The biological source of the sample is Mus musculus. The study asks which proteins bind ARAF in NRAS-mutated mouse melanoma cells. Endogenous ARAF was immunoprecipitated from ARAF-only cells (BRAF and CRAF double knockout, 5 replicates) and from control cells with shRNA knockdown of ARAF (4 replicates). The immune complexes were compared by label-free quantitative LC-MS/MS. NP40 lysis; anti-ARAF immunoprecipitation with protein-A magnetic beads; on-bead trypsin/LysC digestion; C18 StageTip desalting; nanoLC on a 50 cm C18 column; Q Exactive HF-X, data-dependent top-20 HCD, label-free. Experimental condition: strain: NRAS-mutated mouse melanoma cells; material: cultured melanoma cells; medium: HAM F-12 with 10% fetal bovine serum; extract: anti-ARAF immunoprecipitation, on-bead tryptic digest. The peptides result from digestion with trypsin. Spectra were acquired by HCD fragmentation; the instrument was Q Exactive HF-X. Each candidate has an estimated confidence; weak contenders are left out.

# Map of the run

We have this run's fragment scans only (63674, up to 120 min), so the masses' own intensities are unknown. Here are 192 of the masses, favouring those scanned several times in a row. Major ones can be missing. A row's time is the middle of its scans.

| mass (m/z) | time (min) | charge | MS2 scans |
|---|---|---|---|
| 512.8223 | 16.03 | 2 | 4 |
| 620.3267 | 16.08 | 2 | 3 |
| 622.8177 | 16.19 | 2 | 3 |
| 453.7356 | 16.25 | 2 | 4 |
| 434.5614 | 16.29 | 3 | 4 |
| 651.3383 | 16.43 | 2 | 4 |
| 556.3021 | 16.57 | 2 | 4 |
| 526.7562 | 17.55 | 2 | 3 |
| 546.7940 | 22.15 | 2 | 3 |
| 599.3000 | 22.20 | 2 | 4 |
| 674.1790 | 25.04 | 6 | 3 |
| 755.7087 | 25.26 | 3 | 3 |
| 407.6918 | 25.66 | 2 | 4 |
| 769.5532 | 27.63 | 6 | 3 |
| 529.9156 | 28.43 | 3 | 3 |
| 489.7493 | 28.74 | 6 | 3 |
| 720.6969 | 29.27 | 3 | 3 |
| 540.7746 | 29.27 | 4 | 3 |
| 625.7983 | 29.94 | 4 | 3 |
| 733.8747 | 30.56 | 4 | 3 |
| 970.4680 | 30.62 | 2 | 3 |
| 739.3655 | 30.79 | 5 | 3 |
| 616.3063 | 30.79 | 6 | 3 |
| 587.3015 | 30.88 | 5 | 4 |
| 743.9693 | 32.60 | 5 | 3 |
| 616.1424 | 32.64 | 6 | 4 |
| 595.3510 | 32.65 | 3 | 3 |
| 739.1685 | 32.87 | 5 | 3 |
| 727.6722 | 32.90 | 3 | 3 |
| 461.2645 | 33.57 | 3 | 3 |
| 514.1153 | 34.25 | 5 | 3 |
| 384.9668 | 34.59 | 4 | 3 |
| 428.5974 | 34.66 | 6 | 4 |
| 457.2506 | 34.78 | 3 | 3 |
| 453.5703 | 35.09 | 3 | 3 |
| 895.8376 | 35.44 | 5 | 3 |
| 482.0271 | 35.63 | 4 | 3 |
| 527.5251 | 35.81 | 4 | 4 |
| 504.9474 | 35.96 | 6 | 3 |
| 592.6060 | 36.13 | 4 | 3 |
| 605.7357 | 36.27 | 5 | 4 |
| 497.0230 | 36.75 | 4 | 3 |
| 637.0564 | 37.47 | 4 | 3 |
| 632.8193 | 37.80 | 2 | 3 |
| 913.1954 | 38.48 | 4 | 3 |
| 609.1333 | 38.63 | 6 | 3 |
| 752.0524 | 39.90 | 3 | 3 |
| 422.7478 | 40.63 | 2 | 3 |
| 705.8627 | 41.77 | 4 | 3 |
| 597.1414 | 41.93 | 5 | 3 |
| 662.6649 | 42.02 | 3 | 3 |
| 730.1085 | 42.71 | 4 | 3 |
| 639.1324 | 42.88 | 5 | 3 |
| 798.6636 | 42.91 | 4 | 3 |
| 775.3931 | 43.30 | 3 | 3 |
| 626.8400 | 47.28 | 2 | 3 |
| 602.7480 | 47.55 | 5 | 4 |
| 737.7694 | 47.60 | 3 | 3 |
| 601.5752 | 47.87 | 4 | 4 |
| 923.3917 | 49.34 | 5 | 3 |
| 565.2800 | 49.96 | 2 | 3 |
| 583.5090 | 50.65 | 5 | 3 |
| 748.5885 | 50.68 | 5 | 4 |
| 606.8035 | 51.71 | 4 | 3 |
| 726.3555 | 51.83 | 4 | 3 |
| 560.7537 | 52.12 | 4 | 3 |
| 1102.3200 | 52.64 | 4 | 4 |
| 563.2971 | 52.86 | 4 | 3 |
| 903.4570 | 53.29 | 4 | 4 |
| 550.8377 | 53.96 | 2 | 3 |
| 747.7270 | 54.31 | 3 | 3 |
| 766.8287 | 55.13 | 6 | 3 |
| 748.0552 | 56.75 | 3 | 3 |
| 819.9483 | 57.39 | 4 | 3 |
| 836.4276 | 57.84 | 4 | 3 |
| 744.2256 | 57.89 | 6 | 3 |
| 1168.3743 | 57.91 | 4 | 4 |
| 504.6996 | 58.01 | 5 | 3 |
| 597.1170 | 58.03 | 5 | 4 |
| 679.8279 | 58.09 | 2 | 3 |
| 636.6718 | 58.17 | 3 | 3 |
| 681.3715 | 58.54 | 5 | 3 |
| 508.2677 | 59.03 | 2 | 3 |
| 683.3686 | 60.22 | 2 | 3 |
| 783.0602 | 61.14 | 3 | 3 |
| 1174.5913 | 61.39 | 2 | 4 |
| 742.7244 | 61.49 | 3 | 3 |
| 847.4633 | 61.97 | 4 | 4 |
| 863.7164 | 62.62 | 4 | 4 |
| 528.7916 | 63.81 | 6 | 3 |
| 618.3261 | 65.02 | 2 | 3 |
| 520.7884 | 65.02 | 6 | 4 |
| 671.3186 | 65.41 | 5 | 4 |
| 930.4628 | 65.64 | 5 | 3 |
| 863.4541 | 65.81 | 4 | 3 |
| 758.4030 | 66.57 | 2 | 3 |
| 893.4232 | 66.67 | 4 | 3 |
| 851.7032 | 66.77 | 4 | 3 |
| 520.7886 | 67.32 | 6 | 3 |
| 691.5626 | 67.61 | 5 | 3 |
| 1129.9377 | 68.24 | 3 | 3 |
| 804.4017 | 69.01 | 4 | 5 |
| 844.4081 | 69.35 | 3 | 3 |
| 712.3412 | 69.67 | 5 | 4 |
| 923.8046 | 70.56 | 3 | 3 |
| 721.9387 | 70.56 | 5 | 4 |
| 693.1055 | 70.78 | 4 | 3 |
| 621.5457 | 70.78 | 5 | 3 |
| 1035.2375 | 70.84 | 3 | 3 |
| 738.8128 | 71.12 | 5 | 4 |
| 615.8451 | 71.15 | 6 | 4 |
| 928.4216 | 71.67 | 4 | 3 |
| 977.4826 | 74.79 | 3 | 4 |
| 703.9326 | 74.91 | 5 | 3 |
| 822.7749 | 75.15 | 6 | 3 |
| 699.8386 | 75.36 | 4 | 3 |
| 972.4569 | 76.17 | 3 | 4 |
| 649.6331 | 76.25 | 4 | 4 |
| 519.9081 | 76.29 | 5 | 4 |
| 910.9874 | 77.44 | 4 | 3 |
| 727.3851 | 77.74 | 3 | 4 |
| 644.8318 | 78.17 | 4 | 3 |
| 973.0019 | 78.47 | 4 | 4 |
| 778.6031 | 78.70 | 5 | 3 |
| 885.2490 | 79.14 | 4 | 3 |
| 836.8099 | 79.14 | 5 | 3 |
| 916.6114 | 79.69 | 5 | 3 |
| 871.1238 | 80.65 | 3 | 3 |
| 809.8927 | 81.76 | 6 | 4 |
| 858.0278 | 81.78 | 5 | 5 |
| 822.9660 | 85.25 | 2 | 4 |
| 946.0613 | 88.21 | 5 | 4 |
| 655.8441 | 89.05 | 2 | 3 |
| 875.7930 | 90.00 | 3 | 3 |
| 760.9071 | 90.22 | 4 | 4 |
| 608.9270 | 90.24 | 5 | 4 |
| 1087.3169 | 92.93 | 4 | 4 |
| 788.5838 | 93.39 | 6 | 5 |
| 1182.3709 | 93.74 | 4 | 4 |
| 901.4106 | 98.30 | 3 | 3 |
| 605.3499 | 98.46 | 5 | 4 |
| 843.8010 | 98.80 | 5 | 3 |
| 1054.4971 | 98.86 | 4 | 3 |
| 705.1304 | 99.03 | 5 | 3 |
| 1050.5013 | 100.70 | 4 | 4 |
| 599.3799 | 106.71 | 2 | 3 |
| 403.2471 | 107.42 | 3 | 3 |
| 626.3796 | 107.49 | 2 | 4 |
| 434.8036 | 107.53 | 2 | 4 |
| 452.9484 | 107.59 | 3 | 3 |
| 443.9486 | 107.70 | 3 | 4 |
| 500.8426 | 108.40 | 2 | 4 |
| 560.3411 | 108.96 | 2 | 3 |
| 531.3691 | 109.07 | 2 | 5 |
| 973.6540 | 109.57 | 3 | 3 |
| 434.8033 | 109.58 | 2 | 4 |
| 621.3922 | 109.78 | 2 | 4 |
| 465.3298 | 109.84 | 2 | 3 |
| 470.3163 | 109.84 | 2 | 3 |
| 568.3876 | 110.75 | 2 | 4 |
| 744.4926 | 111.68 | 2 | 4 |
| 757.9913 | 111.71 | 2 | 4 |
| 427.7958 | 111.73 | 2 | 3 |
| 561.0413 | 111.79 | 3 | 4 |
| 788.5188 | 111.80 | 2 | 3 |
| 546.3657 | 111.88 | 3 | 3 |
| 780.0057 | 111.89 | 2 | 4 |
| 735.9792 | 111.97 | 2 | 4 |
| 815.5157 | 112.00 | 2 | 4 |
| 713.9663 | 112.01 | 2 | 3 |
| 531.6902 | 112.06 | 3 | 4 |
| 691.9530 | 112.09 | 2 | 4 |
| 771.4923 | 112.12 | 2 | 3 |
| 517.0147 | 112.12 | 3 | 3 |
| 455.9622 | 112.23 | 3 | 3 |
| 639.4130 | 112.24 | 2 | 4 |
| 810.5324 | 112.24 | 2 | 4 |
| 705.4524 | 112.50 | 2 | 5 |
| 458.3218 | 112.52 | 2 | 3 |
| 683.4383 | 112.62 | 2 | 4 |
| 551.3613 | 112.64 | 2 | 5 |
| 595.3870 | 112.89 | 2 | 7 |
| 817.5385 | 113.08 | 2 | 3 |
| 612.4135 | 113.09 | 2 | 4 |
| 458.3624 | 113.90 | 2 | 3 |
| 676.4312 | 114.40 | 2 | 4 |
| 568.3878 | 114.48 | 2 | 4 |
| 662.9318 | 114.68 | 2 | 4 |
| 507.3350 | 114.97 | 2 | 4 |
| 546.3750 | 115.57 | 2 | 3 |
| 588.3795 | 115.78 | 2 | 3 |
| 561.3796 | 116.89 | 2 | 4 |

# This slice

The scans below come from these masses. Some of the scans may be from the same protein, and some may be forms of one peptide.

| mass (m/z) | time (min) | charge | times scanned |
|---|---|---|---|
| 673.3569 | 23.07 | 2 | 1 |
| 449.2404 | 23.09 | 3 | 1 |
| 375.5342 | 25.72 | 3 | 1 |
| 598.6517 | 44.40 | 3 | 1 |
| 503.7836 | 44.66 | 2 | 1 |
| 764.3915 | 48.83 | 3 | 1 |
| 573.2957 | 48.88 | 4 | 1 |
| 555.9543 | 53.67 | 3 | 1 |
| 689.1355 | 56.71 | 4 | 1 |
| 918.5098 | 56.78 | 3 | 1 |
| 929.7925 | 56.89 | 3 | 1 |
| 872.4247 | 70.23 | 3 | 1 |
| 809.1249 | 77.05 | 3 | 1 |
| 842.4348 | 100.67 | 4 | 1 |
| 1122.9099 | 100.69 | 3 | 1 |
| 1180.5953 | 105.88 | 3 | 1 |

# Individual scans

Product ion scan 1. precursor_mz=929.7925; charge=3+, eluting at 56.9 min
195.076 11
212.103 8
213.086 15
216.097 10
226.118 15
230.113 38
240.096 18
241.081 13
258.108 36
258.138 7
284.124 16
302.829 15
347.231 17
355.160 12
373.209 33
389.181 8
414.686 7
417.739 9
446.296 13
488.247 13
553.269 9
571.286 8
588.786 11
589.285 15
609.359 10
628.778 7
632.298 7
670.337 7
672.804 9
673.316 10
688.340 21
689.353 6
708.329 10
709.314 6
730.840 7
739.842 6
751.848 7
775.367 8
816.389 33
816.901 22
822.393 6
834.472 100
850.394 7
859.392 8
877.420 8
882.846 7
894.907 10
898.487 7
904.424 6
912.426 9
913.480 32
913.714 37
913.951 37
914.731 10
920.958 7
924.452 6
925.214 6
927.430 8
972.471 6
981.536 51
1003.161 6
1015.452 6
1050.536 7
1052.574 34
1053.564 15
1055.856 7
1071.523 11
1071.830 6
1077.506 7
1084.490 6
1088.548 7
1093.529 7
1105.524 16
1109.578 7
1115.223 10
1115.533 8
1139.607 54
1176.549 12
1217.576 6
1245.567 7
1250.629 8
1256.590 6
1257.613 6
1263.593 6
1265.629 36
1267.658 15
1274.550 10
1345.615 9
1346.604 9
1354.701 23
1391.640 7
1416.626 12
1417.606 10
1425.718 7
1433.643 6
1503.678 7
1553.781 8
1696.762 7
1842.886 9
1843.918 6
Explained peaks: 834.472: y7, 1139.607: y10, 981.536: y8, 230.113: a2, 258.108: b2, 1265.629: y25(2+), 1052.574: y9, 1354.701: y12, 240.096: b2-18, 347.231: y3, 284.124: internal EPG, 1267.658: y11, 226.118: internal PQ, 488.247: internal PQYV, 446.296: y4, 241.081: b2-17, 355.160: b3, 1416.626: b15-17, 609.359: y5, 1274.550: b13-17, 216.097: internal SQ, 708.329: b15-18(2+), 894.907: b19-18(2+), 1345.615: b14-17, 417.739: y7(2+), 672.804: b14-18(2+), 1250.629: y11-17, 389.181: internal PQY, 859.392: b18-18(2+), 1553.781: y15, 927.430: b9-18, 1503.678: b16-17, 1088.548: y21(2+), 751.848: b16-18(2+), 414.686: b8-18(2+), 1425.718: y13, 709.314: b7, 1015.452: b10-17
Likeliest peptide: QEPGEAPHVSTTGAASQSAFPQYVTVK (prob. 99%)
Protein: YEATS domain-containing protein 2 (Yeats2, Q3TUF7)

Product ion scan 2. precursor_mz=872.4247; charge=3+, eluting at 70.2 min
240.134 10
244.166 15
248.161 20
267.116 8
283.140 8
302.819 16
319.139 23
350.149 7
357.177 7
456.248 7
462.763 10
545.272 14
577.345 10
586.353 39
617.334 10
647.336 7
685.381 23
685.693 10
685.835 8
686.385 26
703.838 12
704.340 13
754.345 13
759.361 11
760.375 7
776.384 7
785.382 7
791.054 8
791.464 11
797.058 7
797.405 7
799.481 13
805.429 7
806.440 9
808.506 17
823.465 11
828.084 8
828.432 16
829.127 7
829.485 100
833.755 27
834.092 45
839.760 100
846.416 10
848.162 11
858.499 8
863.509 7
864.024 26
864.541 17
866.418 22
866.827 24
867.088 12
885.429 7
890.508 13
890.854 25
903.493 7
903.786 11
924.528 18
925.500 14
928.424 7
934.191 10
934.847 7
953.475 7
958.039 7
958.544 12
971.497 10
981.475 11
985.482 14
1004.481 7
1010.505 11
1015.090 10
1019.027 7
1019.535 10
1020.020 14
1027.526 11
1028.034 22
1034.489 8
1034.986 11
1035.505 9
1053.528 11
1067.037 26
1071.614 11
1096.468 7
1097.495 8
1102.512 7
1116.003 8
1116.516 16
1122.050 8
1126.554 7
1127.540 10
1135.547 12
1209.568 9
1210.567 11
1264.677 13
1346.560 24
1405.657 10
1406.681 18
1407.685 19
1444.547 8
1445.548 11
Explained peaks: nothing assigned
Likeliest peptide: no peptide assigned

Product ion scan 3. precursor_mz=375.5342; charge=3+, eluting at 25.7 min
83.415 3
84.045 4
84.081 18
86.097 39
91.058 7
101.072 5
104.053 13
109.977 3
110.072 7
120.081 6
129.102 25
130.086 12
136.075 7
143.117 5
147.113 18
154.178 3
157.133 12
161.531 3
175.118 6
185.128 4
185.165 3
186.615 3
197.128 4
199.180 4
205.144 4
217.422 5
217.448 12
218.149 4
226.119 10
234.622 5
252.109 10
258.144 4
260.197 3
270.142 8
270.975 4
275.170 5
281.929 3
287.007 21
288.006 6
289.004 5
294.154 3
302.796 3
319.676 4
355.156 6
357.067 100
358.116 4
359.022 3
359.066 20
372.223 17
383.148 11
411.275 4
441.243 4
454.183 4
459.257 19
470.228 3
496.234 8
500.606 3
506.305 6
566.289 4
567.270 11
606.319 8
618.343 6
Explained peaks: 86.097: imm L/I, 129.102: y1-18, 459.257: y4, 84.081: imm K-17, 147.113: y1, 372.223: y3, 104.053: imm M, 130.086: y1-17, 567.270: b6, 383.148: b4, 252.109: b3, 496.234: b5, 110.072: imm H, 355.156: a4, 101.072: imm Q, 275.170: y2, 258.144: y2-17, 441.243: y4-18, 84.045: imm Q-17, 186.615: y3(2+)
Likeliest peptide: GGHMIAVSPQK (prob. 99%)
Protein: YEATS domain-containing protein 2 (Yeats2, Q3TUF7)

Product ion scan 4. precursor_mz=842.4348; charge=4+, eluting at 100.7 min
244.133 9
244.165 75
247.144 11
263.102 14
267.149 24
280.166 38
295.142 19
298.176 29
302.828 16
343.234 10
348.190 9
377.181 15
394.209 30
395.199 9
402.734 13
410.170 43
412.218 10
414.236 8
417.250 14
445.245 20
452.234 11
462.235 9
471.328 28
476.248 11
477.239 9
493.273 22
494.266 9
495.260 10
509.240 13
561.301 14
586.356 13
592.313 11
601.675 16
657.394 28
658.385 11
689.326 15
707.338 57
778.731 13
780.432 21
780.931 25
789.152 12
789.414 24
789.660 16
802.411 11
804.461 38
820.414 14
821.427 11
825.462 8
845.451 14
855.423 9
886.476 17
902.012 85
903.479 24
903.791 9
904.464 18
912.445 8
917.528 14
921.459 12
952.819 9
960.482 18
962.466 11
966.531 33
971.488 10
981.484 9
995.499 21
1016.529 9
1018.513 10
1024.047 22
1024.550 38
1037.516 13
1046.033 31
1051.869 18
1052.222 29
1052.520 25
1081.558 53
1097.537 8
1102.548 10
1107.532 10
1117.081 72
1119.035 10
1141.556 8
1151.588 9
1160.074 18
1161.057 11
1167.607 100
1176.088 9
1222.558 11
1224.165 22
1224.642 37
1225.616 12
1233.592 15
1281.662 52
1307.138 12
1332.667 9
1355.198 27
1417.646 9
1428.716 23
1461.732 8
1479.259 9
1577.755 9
Explained peaks: 1167.607: y21(2+), 902.012: y16(2+), 244.165: y2, 1117.081: y20(2+), 707.338: internal PTVFFD, 1081.558: y19(2+), 1281.662: y23(2+), 410.170: internal FFD, 1024.550: y18(2+) 13C, 280.166: internal PTV-18, 804.461: y7, 966.531: y17(2+), 394.209: b4-18, 298.176: internal PTV, 471.328: y4, 657.394: y6, 1355.198: y24(2+), 267.149: internal FF-28, 1428.716: y25(2+), 1224.165: y22(2+), 493.273: b5-18, 1024.047: y18(2+), 445.245: internal PTVF, 295.142: internal FF, 1051.869: y28(3+), 601.675: y16(3+), 917.528: y8, 263.102: internal FD, 586.356: y5, 402.734: y7(2+), 509.240: internal VFFD, 778.731: y21(3+), 1225.616: b22(2+), 247.144: internal VF, 1161.057: b21(2+), 592.313: internal PTVFF, 412.218: b4, 343.234: y3, 495.260: internal TVFF, 348.190: internal TVF, 952.819: y25(3+), 903.791: y24(3+), 1417.646: b13-18, 462.235: internal FADK, 494.266: b5-17, 395.199: b4-17, 414.236: internal ADKV
Likeliest peptide: VNPTVFFDITADDEPLGRVSFELFADKVPK (prob. 99%)
Protein: Peptidyl-prolyl cis-trans isomerase A (Ppia, P17742)

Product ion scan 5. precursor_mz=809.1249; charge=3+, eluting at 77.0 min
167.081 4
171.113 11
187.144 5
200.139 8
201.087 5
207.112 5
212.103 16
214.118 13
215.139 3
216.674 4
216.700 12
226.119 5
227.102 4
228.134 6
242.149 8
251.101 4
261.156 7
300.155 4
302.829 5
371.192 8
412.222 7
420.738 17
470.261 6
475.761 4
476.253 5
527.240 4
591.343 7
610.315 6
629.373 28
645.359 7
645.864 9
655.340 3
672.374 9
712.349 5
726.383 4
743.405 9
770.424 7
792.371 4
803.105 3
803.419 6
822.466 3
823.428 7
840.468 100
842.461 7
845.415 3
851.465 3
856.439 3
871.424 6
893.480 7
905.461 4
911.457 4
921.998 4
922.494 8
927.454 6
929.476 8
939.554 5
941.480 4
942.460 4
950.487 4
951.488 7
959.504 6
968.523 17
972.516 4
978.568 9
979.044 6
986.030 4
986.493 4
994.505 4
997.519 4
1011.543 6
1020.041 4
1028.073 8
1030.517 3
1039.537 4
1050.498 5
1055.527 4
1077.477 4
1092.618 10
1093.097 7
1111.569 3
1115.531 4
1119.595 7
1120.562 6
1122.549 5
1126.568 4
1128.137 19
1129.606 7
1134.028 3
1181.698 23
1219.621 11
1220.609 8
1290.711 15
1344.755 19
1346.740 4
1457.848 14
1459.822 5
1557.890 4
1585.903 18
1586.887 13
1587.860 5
Explained peaks: 840.468: y8, 629.373: y6, 1181.698: b11, 1128.137: y20(2+), 1344.755: b12, 1585.903: b14, 968.523: y9, 420.738: y8(2+), 212.103: internal PN, 1457.848: b13, 171.113: b2, 1092.618: y19(2+), 978.568: y17(2+), 743.405: y7, 242.149: b3, 200.139: y2-18, 371.192: b4, 1028.073: y18(2+), 922.494: y16(2+) 13C, 823.428: y8-17, 1119.595: y20-17(2+), 951.488: y9-17, 591.343: b11(2+), 412.222: y8-17(2+), 470.261: b5, 1587.860: y14, 476.253: y9-17(2+), 226.119: internal QP, 939.554: b9, 187.144: internal TI-28, 201.087: internal AE, 1557.890: a14, 475.761: y9-18(2+), 300.155: internal VAE, 726.383: y7-17, 921.998: y16(2+), 215.139: internal TI, 803.105: prec-18(3+), 822.466: y8-18
Likeliest peptide: AVAEVLVRTIEYLQPNPASRAK (prob. 99%)
Protein: Endophilin-A2 (Sh3gl1, Q62419)

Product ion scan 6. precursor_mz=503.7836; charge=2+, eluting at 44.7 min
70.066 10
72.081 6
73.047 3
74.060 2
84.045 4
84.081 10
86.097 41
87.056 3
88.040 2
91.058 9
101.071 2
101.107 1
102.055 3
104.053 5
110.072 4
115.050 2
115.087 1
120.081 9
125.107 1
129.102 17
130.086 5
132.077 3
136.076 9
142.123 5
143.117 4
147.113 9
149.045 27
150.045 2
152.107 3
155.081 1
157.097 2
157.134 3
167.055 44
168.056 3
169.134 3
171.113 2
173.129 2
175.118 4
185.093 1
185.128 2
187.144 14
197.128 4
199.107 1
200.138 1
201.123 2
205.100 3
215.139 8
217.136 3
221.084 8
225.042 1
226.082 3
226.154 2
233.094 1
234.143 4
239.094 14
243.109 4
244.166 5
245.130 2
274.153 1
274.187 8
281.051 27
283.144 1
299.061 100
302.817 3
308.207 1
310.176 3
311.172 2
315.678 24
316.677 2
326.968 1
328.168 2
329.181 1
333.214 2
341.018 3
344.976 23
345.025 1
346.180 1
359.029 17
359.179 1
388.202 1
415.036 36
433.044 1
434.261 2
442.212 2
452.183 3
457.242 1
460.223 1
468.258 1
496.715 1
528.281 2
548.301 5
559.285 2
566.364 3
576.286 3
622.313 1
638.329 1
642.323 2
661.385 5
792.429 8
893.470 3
Explained peaks: 86.097: imm L/I, 129.102: y1-18, 187.144: a2, 84.081: imm K-17, 147.113: y1, 215.139: b2, 792.429: y7, 72.081: imm V, 104.053: imm M, 130.086: y1-17, 548.301: y5, 661.385: y6, 234.143: y2, 197.128: b2-18, 87.056: imm N, 893.470: y8, 328.168: b3-18, 74.060: imm T, 333.214: y3, 434.261: y4, 346.180: b3, 388.202: y7-17(2+), 101.107: imm K
Likeliest peptide: LTMLNTVSK (prob. 99%)
Protein: Endophilin-A2 (Sh3gl1, Q62419)

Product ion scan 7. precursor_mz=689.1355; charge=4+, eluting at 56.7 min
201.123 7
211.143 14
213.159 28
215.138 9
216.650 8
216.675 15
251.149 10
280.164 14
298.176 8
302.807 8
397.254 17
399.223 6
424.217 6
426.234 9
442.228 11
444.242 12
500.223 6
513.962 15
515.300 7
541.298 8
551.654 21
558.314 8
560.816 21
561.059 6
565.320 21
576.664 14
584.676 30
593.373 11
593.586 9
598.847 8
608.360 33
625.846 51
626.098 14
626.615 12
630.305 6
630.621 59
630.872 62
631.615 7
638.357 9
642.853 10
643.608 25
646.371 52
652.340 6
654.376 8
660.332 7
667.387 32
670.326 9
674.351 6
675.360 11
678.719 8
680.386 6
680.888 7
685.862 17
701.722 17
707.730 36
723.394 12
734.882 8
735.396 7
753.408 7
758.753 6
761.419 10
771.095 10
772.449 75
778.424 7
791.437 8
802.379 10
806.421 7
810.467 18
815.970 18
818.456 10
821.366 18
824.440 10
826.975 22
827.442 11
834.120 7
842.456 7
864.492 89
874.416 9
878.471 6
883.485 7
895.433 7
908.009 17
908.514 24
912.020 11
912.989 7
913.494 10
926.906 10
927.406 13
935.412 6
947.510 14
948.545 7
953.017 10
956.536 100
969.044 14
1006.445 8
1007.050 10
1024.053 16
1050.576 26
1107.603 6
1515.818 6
Explained peaks: 956.536: y18(2+), 864.492: y16(2+), 772.449: y14(2+), 667.387: y12(2+), 213.159: b2, 1050.576: y20(2+), 908.514: y17(2+) 13C, 815.970: y15(2+), 397.254: y3, 908.009: y17(2+), 576.664: y16(3+), 280.164: internal SPI-18, 444.242: b5, 723.394: b8-18, 593.373: y5, 824.440: b9-18, 1007.050: y19(2+), 426.234: b5-18, 298.176: internal SPI, 541.298: b6, 654.376: b7, 515.300: y14(3+), 842.456: b9, 399.223: internal PIST
Likeliest peptide: IVSGSPISTPSPSPLPRTPTSTPVHLK (prob. 99%)
Protein: YEATS domain-containing protein 2 (Yeats2, Q3TUF7)

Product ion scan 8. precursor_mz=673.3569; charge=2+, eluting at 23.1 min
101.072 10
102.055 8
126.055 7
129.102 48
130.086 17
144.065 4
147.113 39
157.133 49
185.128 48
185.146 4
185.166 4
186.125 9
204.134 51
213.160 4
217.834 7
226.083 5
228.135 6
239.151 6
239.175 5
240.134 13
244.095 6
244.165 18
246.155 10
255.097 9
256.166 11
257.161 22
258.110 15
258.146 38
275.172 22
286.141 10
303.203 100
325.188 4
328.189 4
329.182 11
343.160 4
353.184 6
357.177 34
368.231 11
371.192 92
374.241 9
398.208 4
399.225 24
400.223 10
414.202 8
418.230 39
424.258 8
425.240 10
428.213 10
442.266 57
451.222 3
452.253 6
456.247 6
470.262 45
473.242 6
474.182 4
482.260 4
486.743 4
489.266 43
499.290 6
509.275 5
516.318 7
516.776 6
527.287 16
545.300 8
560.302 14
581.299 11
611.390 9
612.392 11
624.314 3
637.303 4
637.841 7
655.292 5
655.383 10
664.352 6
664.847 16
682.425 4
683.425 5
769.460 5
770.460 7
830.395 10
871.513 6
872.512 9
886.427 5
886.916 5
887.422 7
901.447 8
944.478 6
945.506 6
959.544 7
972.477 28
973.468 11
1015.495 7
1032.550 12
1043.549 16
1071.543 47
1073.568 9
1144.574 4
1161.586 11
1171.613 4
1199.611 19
Explained peaks: 157.133: a2, 185.128: b2, 129.102: y1-18, 1071.543: b11, 147.113: y1, 258.146: y2-17, 357.177: internal DAAV, 972.477: b10, 257.161: y2-18, 275.172: y2, 1199.611: b12, 130.086: y1-17, 1043.549: a11, 664.847: prec-17(2+), 258.110: internal DAA, 1032.550: y10, 581.299: y11(2+), 1161.586: y11, 830.395: b8, 101.072: imm Q, 374.241: y3, 102.055: imm E, 901.447: b9, 637.841: y12(2+), 516.318: y5, 499.290: y5-17, 945.506: y9, 516.776: y10(2+), 944.478: a10, 664.352: prec-18(2+), 486.743: b10(2+), 1144.574: y11-17, 1171.613: a12, 451.222: b9(2+)
Likeliest peptide: AIESSARDAAVQK (prob. 99%)
Protein: YEATS domain-containing protein 2 (Yeats2, Q3TUF7)

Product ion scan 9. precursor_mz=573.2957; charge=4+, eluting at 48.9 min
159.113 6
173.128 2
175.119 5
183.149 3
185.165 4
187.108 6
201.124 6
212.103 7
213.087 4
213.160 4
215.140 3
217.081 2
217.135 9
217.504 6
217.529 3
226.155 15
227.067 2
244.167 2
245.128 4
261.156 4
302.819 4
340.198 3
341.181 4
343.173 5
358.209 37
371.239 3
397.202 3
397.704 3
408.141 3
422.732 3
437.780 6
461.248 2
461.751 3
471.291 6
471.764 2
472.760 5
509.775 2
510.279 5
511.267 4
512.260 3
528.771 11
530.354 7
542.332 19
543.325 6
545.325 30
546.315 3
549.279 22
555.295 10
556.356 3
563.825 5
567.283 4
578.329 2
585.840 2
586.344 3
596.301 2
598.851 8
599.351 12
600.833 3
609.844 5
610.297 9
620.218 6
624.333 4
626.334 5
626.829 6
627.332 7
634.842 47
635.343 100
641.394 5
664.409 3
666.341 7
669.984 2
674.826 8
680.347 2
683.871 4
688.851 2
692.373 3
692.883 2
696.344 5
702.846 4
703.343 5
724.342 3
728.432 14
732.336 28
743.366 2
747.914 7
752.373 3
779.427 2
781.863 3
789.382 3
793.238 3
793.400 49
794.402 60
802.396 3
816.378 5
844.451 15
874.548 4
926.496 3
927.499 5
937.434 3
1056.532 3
Explained peaks: 358.209: y3, 732.336: b12(2+), 542.332: y5, 844.451: b7, 728.432: y7, 528.771: b9(2+), 610.297: b10(2+), 674.826: b11(2+), 666.341: y12-18(2+), 471.291: y4, 620.218: internal PDYED, 816.378: b14-18(2+), 641.394: y6, 261.156: y2, 341.181: y3-17, 781.863: b13(2+), 422.732: b7(2+), 371.239: b3, 1056.532: b9, 340.198: y3-18, 408.141: internal DYE, 471.764: y9(2+)
Likeliest peptide: RTIKETDPDYEDVSVALPNK (prob. 99%)
Protein: YEATS domain-containing protein 2 (Yeats2, Q3TUF7)

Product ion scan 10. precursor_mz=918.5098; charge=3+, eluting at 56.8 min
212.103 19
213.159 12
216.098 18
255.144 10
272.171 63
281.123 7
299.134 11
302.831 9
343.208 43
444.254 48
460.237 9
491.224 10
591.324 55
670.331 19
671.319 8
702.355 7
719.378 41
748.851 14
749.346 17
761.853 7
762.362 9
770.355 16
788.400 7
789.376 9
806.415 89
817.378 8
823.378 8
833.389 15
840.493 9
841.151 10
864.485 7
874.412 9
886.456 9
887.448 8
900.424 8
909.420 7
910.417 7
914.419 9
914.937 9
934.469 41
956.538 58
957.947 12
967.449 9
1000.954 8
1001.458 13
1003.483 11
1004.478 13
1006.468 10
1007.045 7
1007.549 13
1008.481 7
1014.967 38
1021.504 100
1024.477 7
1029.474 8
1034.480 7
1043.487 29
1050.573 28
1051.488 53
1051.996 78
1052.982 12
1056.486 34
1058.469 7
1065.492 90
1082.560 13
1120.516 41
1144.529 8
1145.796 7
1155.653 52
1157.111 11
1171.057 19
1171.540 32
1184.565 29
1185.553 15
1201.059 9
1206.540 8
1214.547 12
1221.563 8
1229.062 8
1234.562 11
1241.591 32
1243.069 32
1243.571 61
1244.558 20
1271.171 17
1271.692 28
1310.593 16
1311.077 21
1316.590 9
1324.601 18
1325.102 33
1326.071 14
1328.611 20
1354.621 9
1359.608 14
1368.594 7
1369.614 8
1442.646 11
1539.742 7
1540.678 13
Same neutral mass as scan 7, in a different charge state and at about the same time. Shared peaks include scan 7's b2, y16(2+), y18(2+), y19(2+) and y20(2+).
Explained peaks: 956.538: y18(2+), 1155.653: y22(2+), 444.254: b5, 1050.573: y20(2+), 1271.171: y25(2+), 1007.549: y19(2+) 13C, 213.159: b2, 864.485: y16(2+), 1007.045: y19(2+)
Likeliest peptide: IVSGSPISTPSPSPLPRTPTSTPVHLK (prob. 60%)
Protein: YEATS domain-containing protein 2 (Yeats2, Q3TUF7), if the peptide is right

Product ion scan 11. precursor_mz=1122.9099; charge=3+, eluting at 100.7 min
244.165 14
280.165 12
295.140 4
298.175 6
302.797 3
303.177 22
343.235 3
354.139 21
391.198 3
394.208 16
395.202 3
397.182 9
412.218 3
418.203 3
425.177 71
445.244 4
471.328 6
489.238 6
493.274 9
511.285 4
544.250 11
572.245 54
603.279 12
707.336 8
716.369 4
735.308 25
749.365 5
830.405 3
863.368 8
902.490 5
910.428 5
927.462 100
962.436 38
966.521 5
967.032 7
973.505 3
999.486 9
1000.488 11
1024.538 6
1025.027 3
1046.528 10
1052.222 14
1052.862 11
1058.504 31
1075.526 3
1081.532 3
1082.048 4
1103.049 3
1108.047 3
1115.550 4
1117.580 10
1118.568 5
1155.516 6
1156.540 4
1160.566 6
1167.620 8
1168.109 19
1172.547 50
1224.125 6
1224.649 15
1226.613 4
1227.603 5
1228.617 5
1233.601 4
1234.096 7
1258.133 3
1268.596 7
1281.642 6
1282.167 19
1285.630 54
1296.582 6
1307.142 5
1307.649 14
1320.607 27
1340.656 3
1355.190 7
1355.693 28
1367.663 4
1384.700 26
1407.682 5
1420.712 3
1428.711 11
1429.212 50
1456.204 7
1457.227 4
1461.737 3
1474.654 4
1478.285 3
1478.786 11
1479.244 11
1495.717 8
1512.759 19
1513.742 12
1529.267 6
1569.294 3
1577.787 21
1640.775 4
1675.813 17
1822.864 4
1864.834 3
Same neutral mass as scan 4, at another charge and at about the same time. The peaks in common include scan 4's y2, y3, y4, y17(2+), y21(2+), y23(2+), y24(2+) and y25(2+).
Explained peaks: 1355.693: b24(2+), 1512.759: b27(2+), 394.208: b4-18, 244.165: y2, 1428.711: y25(2+), 493.274: b5-18, 1167.620: y21(2+), 1355.190: y24(2+), 471.328: y4, 1281.642: y23(2+), 1224.125: y22(2+), 966.521: y17(2+), 511.285: b5, 412.218: b4, 343.235: y3, 1478.285: y26(2+)
Likeliest peptide: VNPTVFFDITADDEPLGRVSFELFADKVPK (prob. 90%)
Protein: Peptidyl-prolyl cis-trans isomerase A (Ppia, P17742)

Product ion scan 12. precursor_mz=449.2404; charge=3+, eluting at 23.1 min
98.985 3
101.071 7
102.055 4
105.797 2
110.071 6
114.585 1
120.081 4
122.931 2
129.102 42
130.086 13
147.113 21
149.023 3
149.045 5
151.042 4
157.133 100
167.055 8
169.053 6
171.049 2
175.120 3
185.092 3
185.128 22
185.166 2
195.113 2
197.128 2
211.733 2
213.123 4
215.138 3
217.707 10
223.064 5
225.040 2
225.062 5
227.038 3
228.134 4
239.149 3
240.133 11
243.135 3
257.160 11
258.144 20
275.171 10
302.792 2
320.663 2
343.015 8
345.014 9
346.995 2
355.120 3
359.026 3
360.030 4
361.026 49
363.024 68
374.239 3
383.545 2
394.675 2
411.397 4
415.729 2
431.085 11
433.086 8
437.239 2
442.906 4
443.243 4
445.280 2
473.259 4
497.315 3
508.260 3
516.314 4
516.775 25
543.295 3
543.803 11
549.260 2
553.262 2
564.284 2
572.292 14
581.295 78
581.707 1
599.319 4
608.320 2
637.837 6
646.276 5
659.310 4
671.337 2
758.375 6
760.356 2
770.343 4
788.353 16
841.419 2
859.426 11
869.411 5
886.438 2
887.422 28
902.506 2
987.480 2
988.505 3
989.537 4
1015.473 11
The same neutral mass as scan 8, at another charge and at about the same time. Recurring here: that scan's b2, y1, y2, y3, y5, y10(2+), y11(2+) and y12(2+).
Explained peaks: 157.133: a2, 581.295: y11(2+), 129.102: y1-18, 516.775: y10(2+), 185.128: b2, 147.113: y1, 258.144: y2-17, 572.292: y11-18(2+), 130.086: y1-17, 257.160: y2-18, 275.171: y2, 101.071: imm Q, 637.837: y12(2+), 473.259: y9(2+), 102.055: imm E, 516.314: y5, 508.260: y10-17(2+), 374.239: y3, 445.280: y4
Likeliest peptide: AIESSARDAAVQK (prob. 99%)
Protein: YEATS domain-containing protein 2 (Yeats2, Q3TUF7)

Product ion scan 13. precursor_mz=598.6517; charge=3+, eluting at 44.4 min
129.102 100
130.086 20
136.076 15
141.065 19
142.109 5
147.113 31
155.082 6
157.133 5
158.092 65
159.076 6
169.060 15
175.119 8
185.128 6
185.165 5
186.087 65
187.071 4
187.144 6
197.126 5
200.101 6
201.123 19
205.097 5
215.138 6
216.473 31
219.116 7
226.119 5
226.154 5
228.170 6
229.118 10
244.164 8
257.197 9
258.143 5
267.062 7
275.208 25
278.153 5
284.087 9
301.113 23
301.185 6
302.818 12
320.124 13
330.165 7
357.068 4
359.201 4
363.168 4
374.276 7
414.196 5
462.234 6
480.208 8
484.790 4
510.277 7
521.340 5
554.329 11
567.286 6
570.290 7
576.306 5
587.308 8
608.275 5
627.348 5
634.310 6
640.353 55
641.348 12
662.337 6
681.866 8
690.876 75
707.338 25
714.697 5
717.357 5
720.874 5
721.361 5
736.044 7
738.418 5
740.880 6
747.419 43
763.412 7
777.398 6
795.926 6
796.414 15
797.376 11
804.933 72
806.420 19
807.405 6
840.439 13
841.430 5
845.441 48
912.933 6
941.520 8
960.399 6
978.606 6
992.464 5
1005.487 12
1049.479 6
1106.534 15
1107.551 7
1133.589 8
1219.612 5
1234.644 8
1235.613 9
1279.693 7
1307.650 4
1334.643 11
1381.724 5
Explained peaks: 129.102: y1-18, 690.876: y12(2+), 804.933: y14(2+), 158.092: a2, 186.087: b2, 640.353: y11(2+), 747.419: y13(2+), 147.113: y1, 275.208: y2, 301.113: b3, 130.086: y1-17, 141.065: internal TG-18, 201.123: internal DL-28, 169.060: b2-17, 796.414: y14-17(2+), 554.329: y9(2+), 229.118: internal DL, 284.087: b3-17, 257.197: y2-18, 681.866: y12-18(2+), 374.276: y3, 330.165: internal DLT, 1279.693: y11, 795.926: y14-18(2+), 228.170: internal VK, 159.076: internal TG, 187.144: internal LT-28, 215.138: internal LT, 978.606: y8, 738.418: y13-18(2+), 414.196: b4, 521.340: y4, 197.126: internal LT-18, 187.071: internal AD
Likeliest peptide: NADLTGDETSRLFVKK (prob. 99%)
Protein: YEATS domain-containing protein 2 (Yeats2, Q3TUF7)

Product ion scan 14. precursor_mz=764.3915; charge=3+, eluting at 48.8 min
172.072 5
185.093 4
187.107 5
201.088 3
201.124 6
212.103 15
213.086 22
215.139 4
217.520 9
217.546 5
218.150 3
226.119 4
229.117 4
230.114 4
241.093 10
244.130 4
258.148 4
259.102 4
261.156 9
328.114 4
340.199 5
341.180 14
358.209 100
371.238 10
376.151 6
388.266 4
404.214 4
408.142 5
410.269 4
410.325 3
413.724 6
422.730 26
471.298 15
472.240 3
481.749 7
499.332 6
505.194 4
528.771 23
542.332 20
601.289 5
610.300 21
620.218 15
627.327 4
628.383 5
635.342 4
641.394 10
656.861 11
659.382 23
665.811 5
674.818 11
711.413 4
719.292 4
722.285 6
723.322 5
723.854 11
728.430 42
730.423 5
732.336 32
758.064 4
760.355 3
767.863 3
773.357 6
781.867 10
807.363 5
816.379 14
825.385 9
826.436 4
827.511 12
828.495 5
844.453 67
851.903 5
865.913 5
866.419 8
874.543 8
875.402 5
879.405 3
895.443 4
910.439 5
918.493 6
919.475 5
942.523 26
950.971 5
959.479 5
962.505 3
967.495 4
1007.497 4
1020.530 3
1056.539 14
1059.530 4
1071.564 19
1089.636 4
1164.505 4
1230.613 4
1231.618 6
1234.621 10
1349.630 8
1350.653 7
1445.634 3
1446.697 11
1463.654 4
Explained peaks: 358.209: y3, 844.453: b7, 728.430: y7, 732.336: b12(2+), 422.730: b7(2+), 942.523: y9, 528.771: b9(2+), 213.086: internal DP, 610.300: b10(2+), 542.332: y5, 1071.564: y10, 471.298: y4, 620.218: internal PDYED, 212.103: internal PN, 341.180: y3-17, 1056.539: b9, 816.379: b14-18(2+), 827.511: y8, 723.854: y13(2+), 1446.697: y13, 674.818: b11(2+), 1234.621: y11, 641.394: y6, 781.867: b13(2+), 371.238: b3, 825.385: b14(2+), 261.156: y2, 866.419: b15-17(2+), 499.332: b4, 376.151: internal PDY, 413.724: b7-18(2+), 773.357: b13-17(2+), 340.199: y3-18, 865.913: b15-18(2+), 601.289: b10-18(2+), 910.439: b16(2+), 723.322: b12-18(2+), 665.811: b11-18(2+), 628.383: b5, 408.142: internal DYE, 187.107: internal VS, 826.436: b7-18, 185.093: internal DP-28, 1463.654: b12, 505.194: internal PDYE, 711.413: b6-18, 758.064: prec-18(3+), 719.292: internal PDYEDV, 244.130: y2-17, 328.114: internal DPD, 215.139: internal TI, 1445.634: b12-18
Likeliest peptide: RTIKETDPDYEDVSVALPNK selected as M+1 (prob. 99%)
Protein: YEATS domain-containing protein 2 (Yeats2, Q3TUF7)

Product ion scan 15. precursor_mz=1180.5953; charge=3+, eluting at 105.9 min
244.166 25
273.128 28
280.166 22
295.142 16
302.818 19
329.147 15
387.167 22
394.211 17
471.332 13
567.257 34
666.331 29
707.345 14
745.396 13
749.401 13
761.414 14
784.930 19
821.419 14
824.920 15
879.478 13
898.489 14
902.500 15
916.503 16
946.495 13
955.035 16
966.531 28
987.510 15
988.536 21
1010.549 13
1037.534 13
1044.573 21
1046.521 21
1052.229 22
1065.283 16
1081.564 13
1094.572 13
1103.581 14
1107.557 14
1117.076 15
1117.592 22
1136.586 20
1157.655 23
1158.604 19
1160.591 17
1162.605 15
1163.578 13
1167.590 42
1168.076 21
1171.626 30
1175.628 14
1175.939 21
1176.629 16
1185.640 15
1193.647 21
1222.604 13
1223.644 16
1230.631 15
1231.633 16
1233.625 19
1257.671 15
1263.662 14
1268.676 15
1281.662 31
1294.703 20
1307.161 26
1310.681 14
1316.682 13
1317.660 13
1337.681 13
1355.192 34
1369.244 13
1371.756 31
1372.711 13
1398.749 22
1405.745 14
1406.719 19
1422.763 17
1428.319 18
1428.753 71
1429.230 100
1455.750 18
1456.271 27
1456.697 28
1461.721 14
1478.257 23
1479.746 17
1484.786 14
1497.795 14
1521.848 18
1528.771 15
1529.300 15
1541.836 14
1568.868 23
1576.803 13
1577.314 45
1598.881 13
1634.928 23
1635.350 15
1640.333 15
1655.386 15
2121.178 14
Compared with scan 4, this peptide measures about 173.05 Da heavier. Shared peaks include scan 4's y2, y4, y17(2+), y19(2+), y20(2+), y21(2+), y23(2+) and y24(2+).
Explained peaks: 1428.753: y25(2+), 1577.314: y28(2+), 1167.590: y21(2+), 567.257: b5-18, 1355.192: y24(2+), 1281.662: y23(2+), 666.331: b6-18, 966.531: y17(2+), 273.128: b2, 244.166: y2, 1478.257: y26(2+), 387.167: b3, 1193.647: y10, 1158.604: y21-18(2+), 394.211: internal VFF, 1176.629: y10-17, 1117.076: y20(2+), 1528.771: y27(2+), 1175.628: y10-18, 1263.662: y11-17, 471.332: y4, 1081.564: y19(2+)
Likeliest peptide: [+42.0106]-MVNPTVFFDITADDEPLGRVSFELFADKVPK (prob. 90%)
Protein: Peptidyl-prolyl cis-trans isomerase A (Ppia, P17742)

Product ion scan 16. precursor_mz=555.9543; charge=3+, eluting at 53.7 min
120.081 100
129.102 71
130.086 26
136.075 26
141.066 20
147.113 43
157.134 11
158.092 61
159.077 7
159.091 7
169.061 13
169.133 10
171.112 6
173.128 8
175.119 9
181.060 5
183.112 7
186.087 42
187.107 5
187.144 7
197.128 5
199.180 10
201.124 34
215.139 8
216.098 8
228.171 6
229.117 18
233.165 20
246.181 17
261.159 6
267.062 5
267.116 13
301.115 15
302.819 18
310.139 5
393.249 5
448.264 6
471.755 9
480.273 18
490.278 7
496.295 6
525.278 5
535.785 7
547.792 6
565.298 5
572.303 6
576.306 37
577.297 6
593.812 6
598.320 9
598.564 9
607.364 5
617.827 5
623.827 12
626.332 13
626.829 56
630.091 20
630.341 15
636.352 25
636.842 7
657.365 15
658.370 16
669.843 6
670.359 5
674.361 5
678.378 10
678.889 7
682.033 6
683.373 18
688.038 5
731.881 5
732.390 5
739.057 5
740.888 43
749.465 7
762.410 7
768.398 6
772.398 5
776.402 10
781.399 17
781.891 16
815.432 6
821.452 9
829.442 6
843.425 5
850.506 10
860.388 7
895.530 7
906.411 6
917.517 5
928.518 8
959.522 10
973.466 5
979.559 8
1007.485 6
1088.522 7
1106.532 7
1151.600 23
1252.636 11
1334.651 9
Against scan 13, this peptide measures about 128.09 Da lighter. Recurring here: scan 13's b2, b3 and y1. Moved by the same mass, divided by the ion's charge: scan 13's y3 to 246.181 (y2 here), y4 to 393.249 (y3 here), y8 to 850.506 (y7 here), y9(2+) to 490.278 (y8(2+) here), y11 to 1151.600 (y10 here).
Explained peaks: 120.081: imm F, 129.102: y1-18, 158.092: a2, 626.829: y11(2+), 740.888: y13(2+), 147.113: y1, 186.087: b2, 576.306: y10(2+), 201.124: internal DL-28, 130.086: y1-17, 1151.600: y10, 233.165: internal LF-28, 141.066: internal TG-18, 683.373: y12(2+), 229.117: internal DL, 246.181: y2, 301.115: b3, 169.061: b2-17, 1252.636: y11, 776.402: y14(2+), 850.506: y7, 215.139: internal LT, 979.559: y8, 159.077: internal TG, 490.278: y8(2+), 749.465: y6, 187.144: internal LT-28, 261.159: internal LF, 547.792: y9(2+), 228.171: y2-18, 617.827: y11-18(2+), 674.361: y12-18(2+), 197.128: y3(2+), 731.881: y13-18(2+), 393.249: y3
Likeliest peptide: NADLTGDETSRLFVK (prob. 99%)
Protein: YEATS domain-containing protein 2 (Yeats2, Q3TUF7)

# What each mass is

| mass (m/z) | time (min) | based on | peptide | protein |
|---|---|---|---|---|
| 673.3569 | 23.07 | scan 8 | AIESSARDAAVQK | Yeats2 |
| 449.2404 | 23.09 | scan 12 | AIESSARDAAVQK | Yeats2 |
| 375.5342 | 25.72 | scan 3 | GGHMIAVSPQK | Yeats2 |
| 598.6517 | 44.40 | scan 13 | NADLTGDETSRLFVKK | Yeats2 |
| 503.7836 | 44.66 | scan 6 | LTMLNTVSK | Sh3gl1 |
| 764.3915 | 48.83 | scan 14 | RTIKETDPDYEDVSVALPNK selected as M+1 | Yeats2 |
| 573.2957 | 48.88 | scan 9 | RTIKETDPDYEDVSVALPNK | Yeats2 |
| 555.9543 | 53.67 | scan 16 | NADLTGDETSRLFVK | Yeats2 |
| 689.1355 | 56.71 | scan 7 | IVSGSPISTPSPSPLPRTPTSTPVHLK | Yeats2 |
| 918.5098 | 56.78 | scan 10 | IVSGSPISTPSPSPLPRTPTSTPVHLK (uncertain) | Yeats2, if the peptide is right |
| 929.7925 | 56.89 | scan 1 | QEPGEAPHVSTTGAASQSAFPQYVTVK | Yeats2 |
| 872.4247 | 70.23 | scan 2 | unknown | - |
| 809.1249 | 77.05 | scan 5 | AVAEVLVRTIEYLQPNPASRAK | Sh3gl1 |
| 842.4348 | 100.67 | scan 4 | VNPTVFFDITADDEPLGRVSFELFADKVPK | Ppia |
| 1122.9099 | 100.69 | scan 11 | VNPTVFFDITADDEPLGRVSFELFADKVPK | Ppia |
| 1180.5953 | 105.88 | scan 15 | [+42.0106]-MVNPTVFFDITADDEPLGRVSFELFADKVPK | Ppia |

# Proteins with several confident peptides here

- Scans 1, 3, 7, 8, 9, 12, 13, 14 and 16: 7 peptides of YEATS domain-containing protein 2 (Yeats2, Q3TUF7). These scans cover residues 6-25, 29-41, 194-209, 460-486 and 591-628 of its 1407 residues. Scan 10 may belong here too.
- Scans 4, 11 and 15: 2 peptides of Peptidyl-prolyl cis-trans isomerase A (Ppia, P17742). These scans cover residues 1-31 of its 164 residues.
- Scans 5 and 6: 2 peptides of Endophilin-A2 (Sh3gl1, Q62419). These scans cover residues 46-76 of its 368 residues.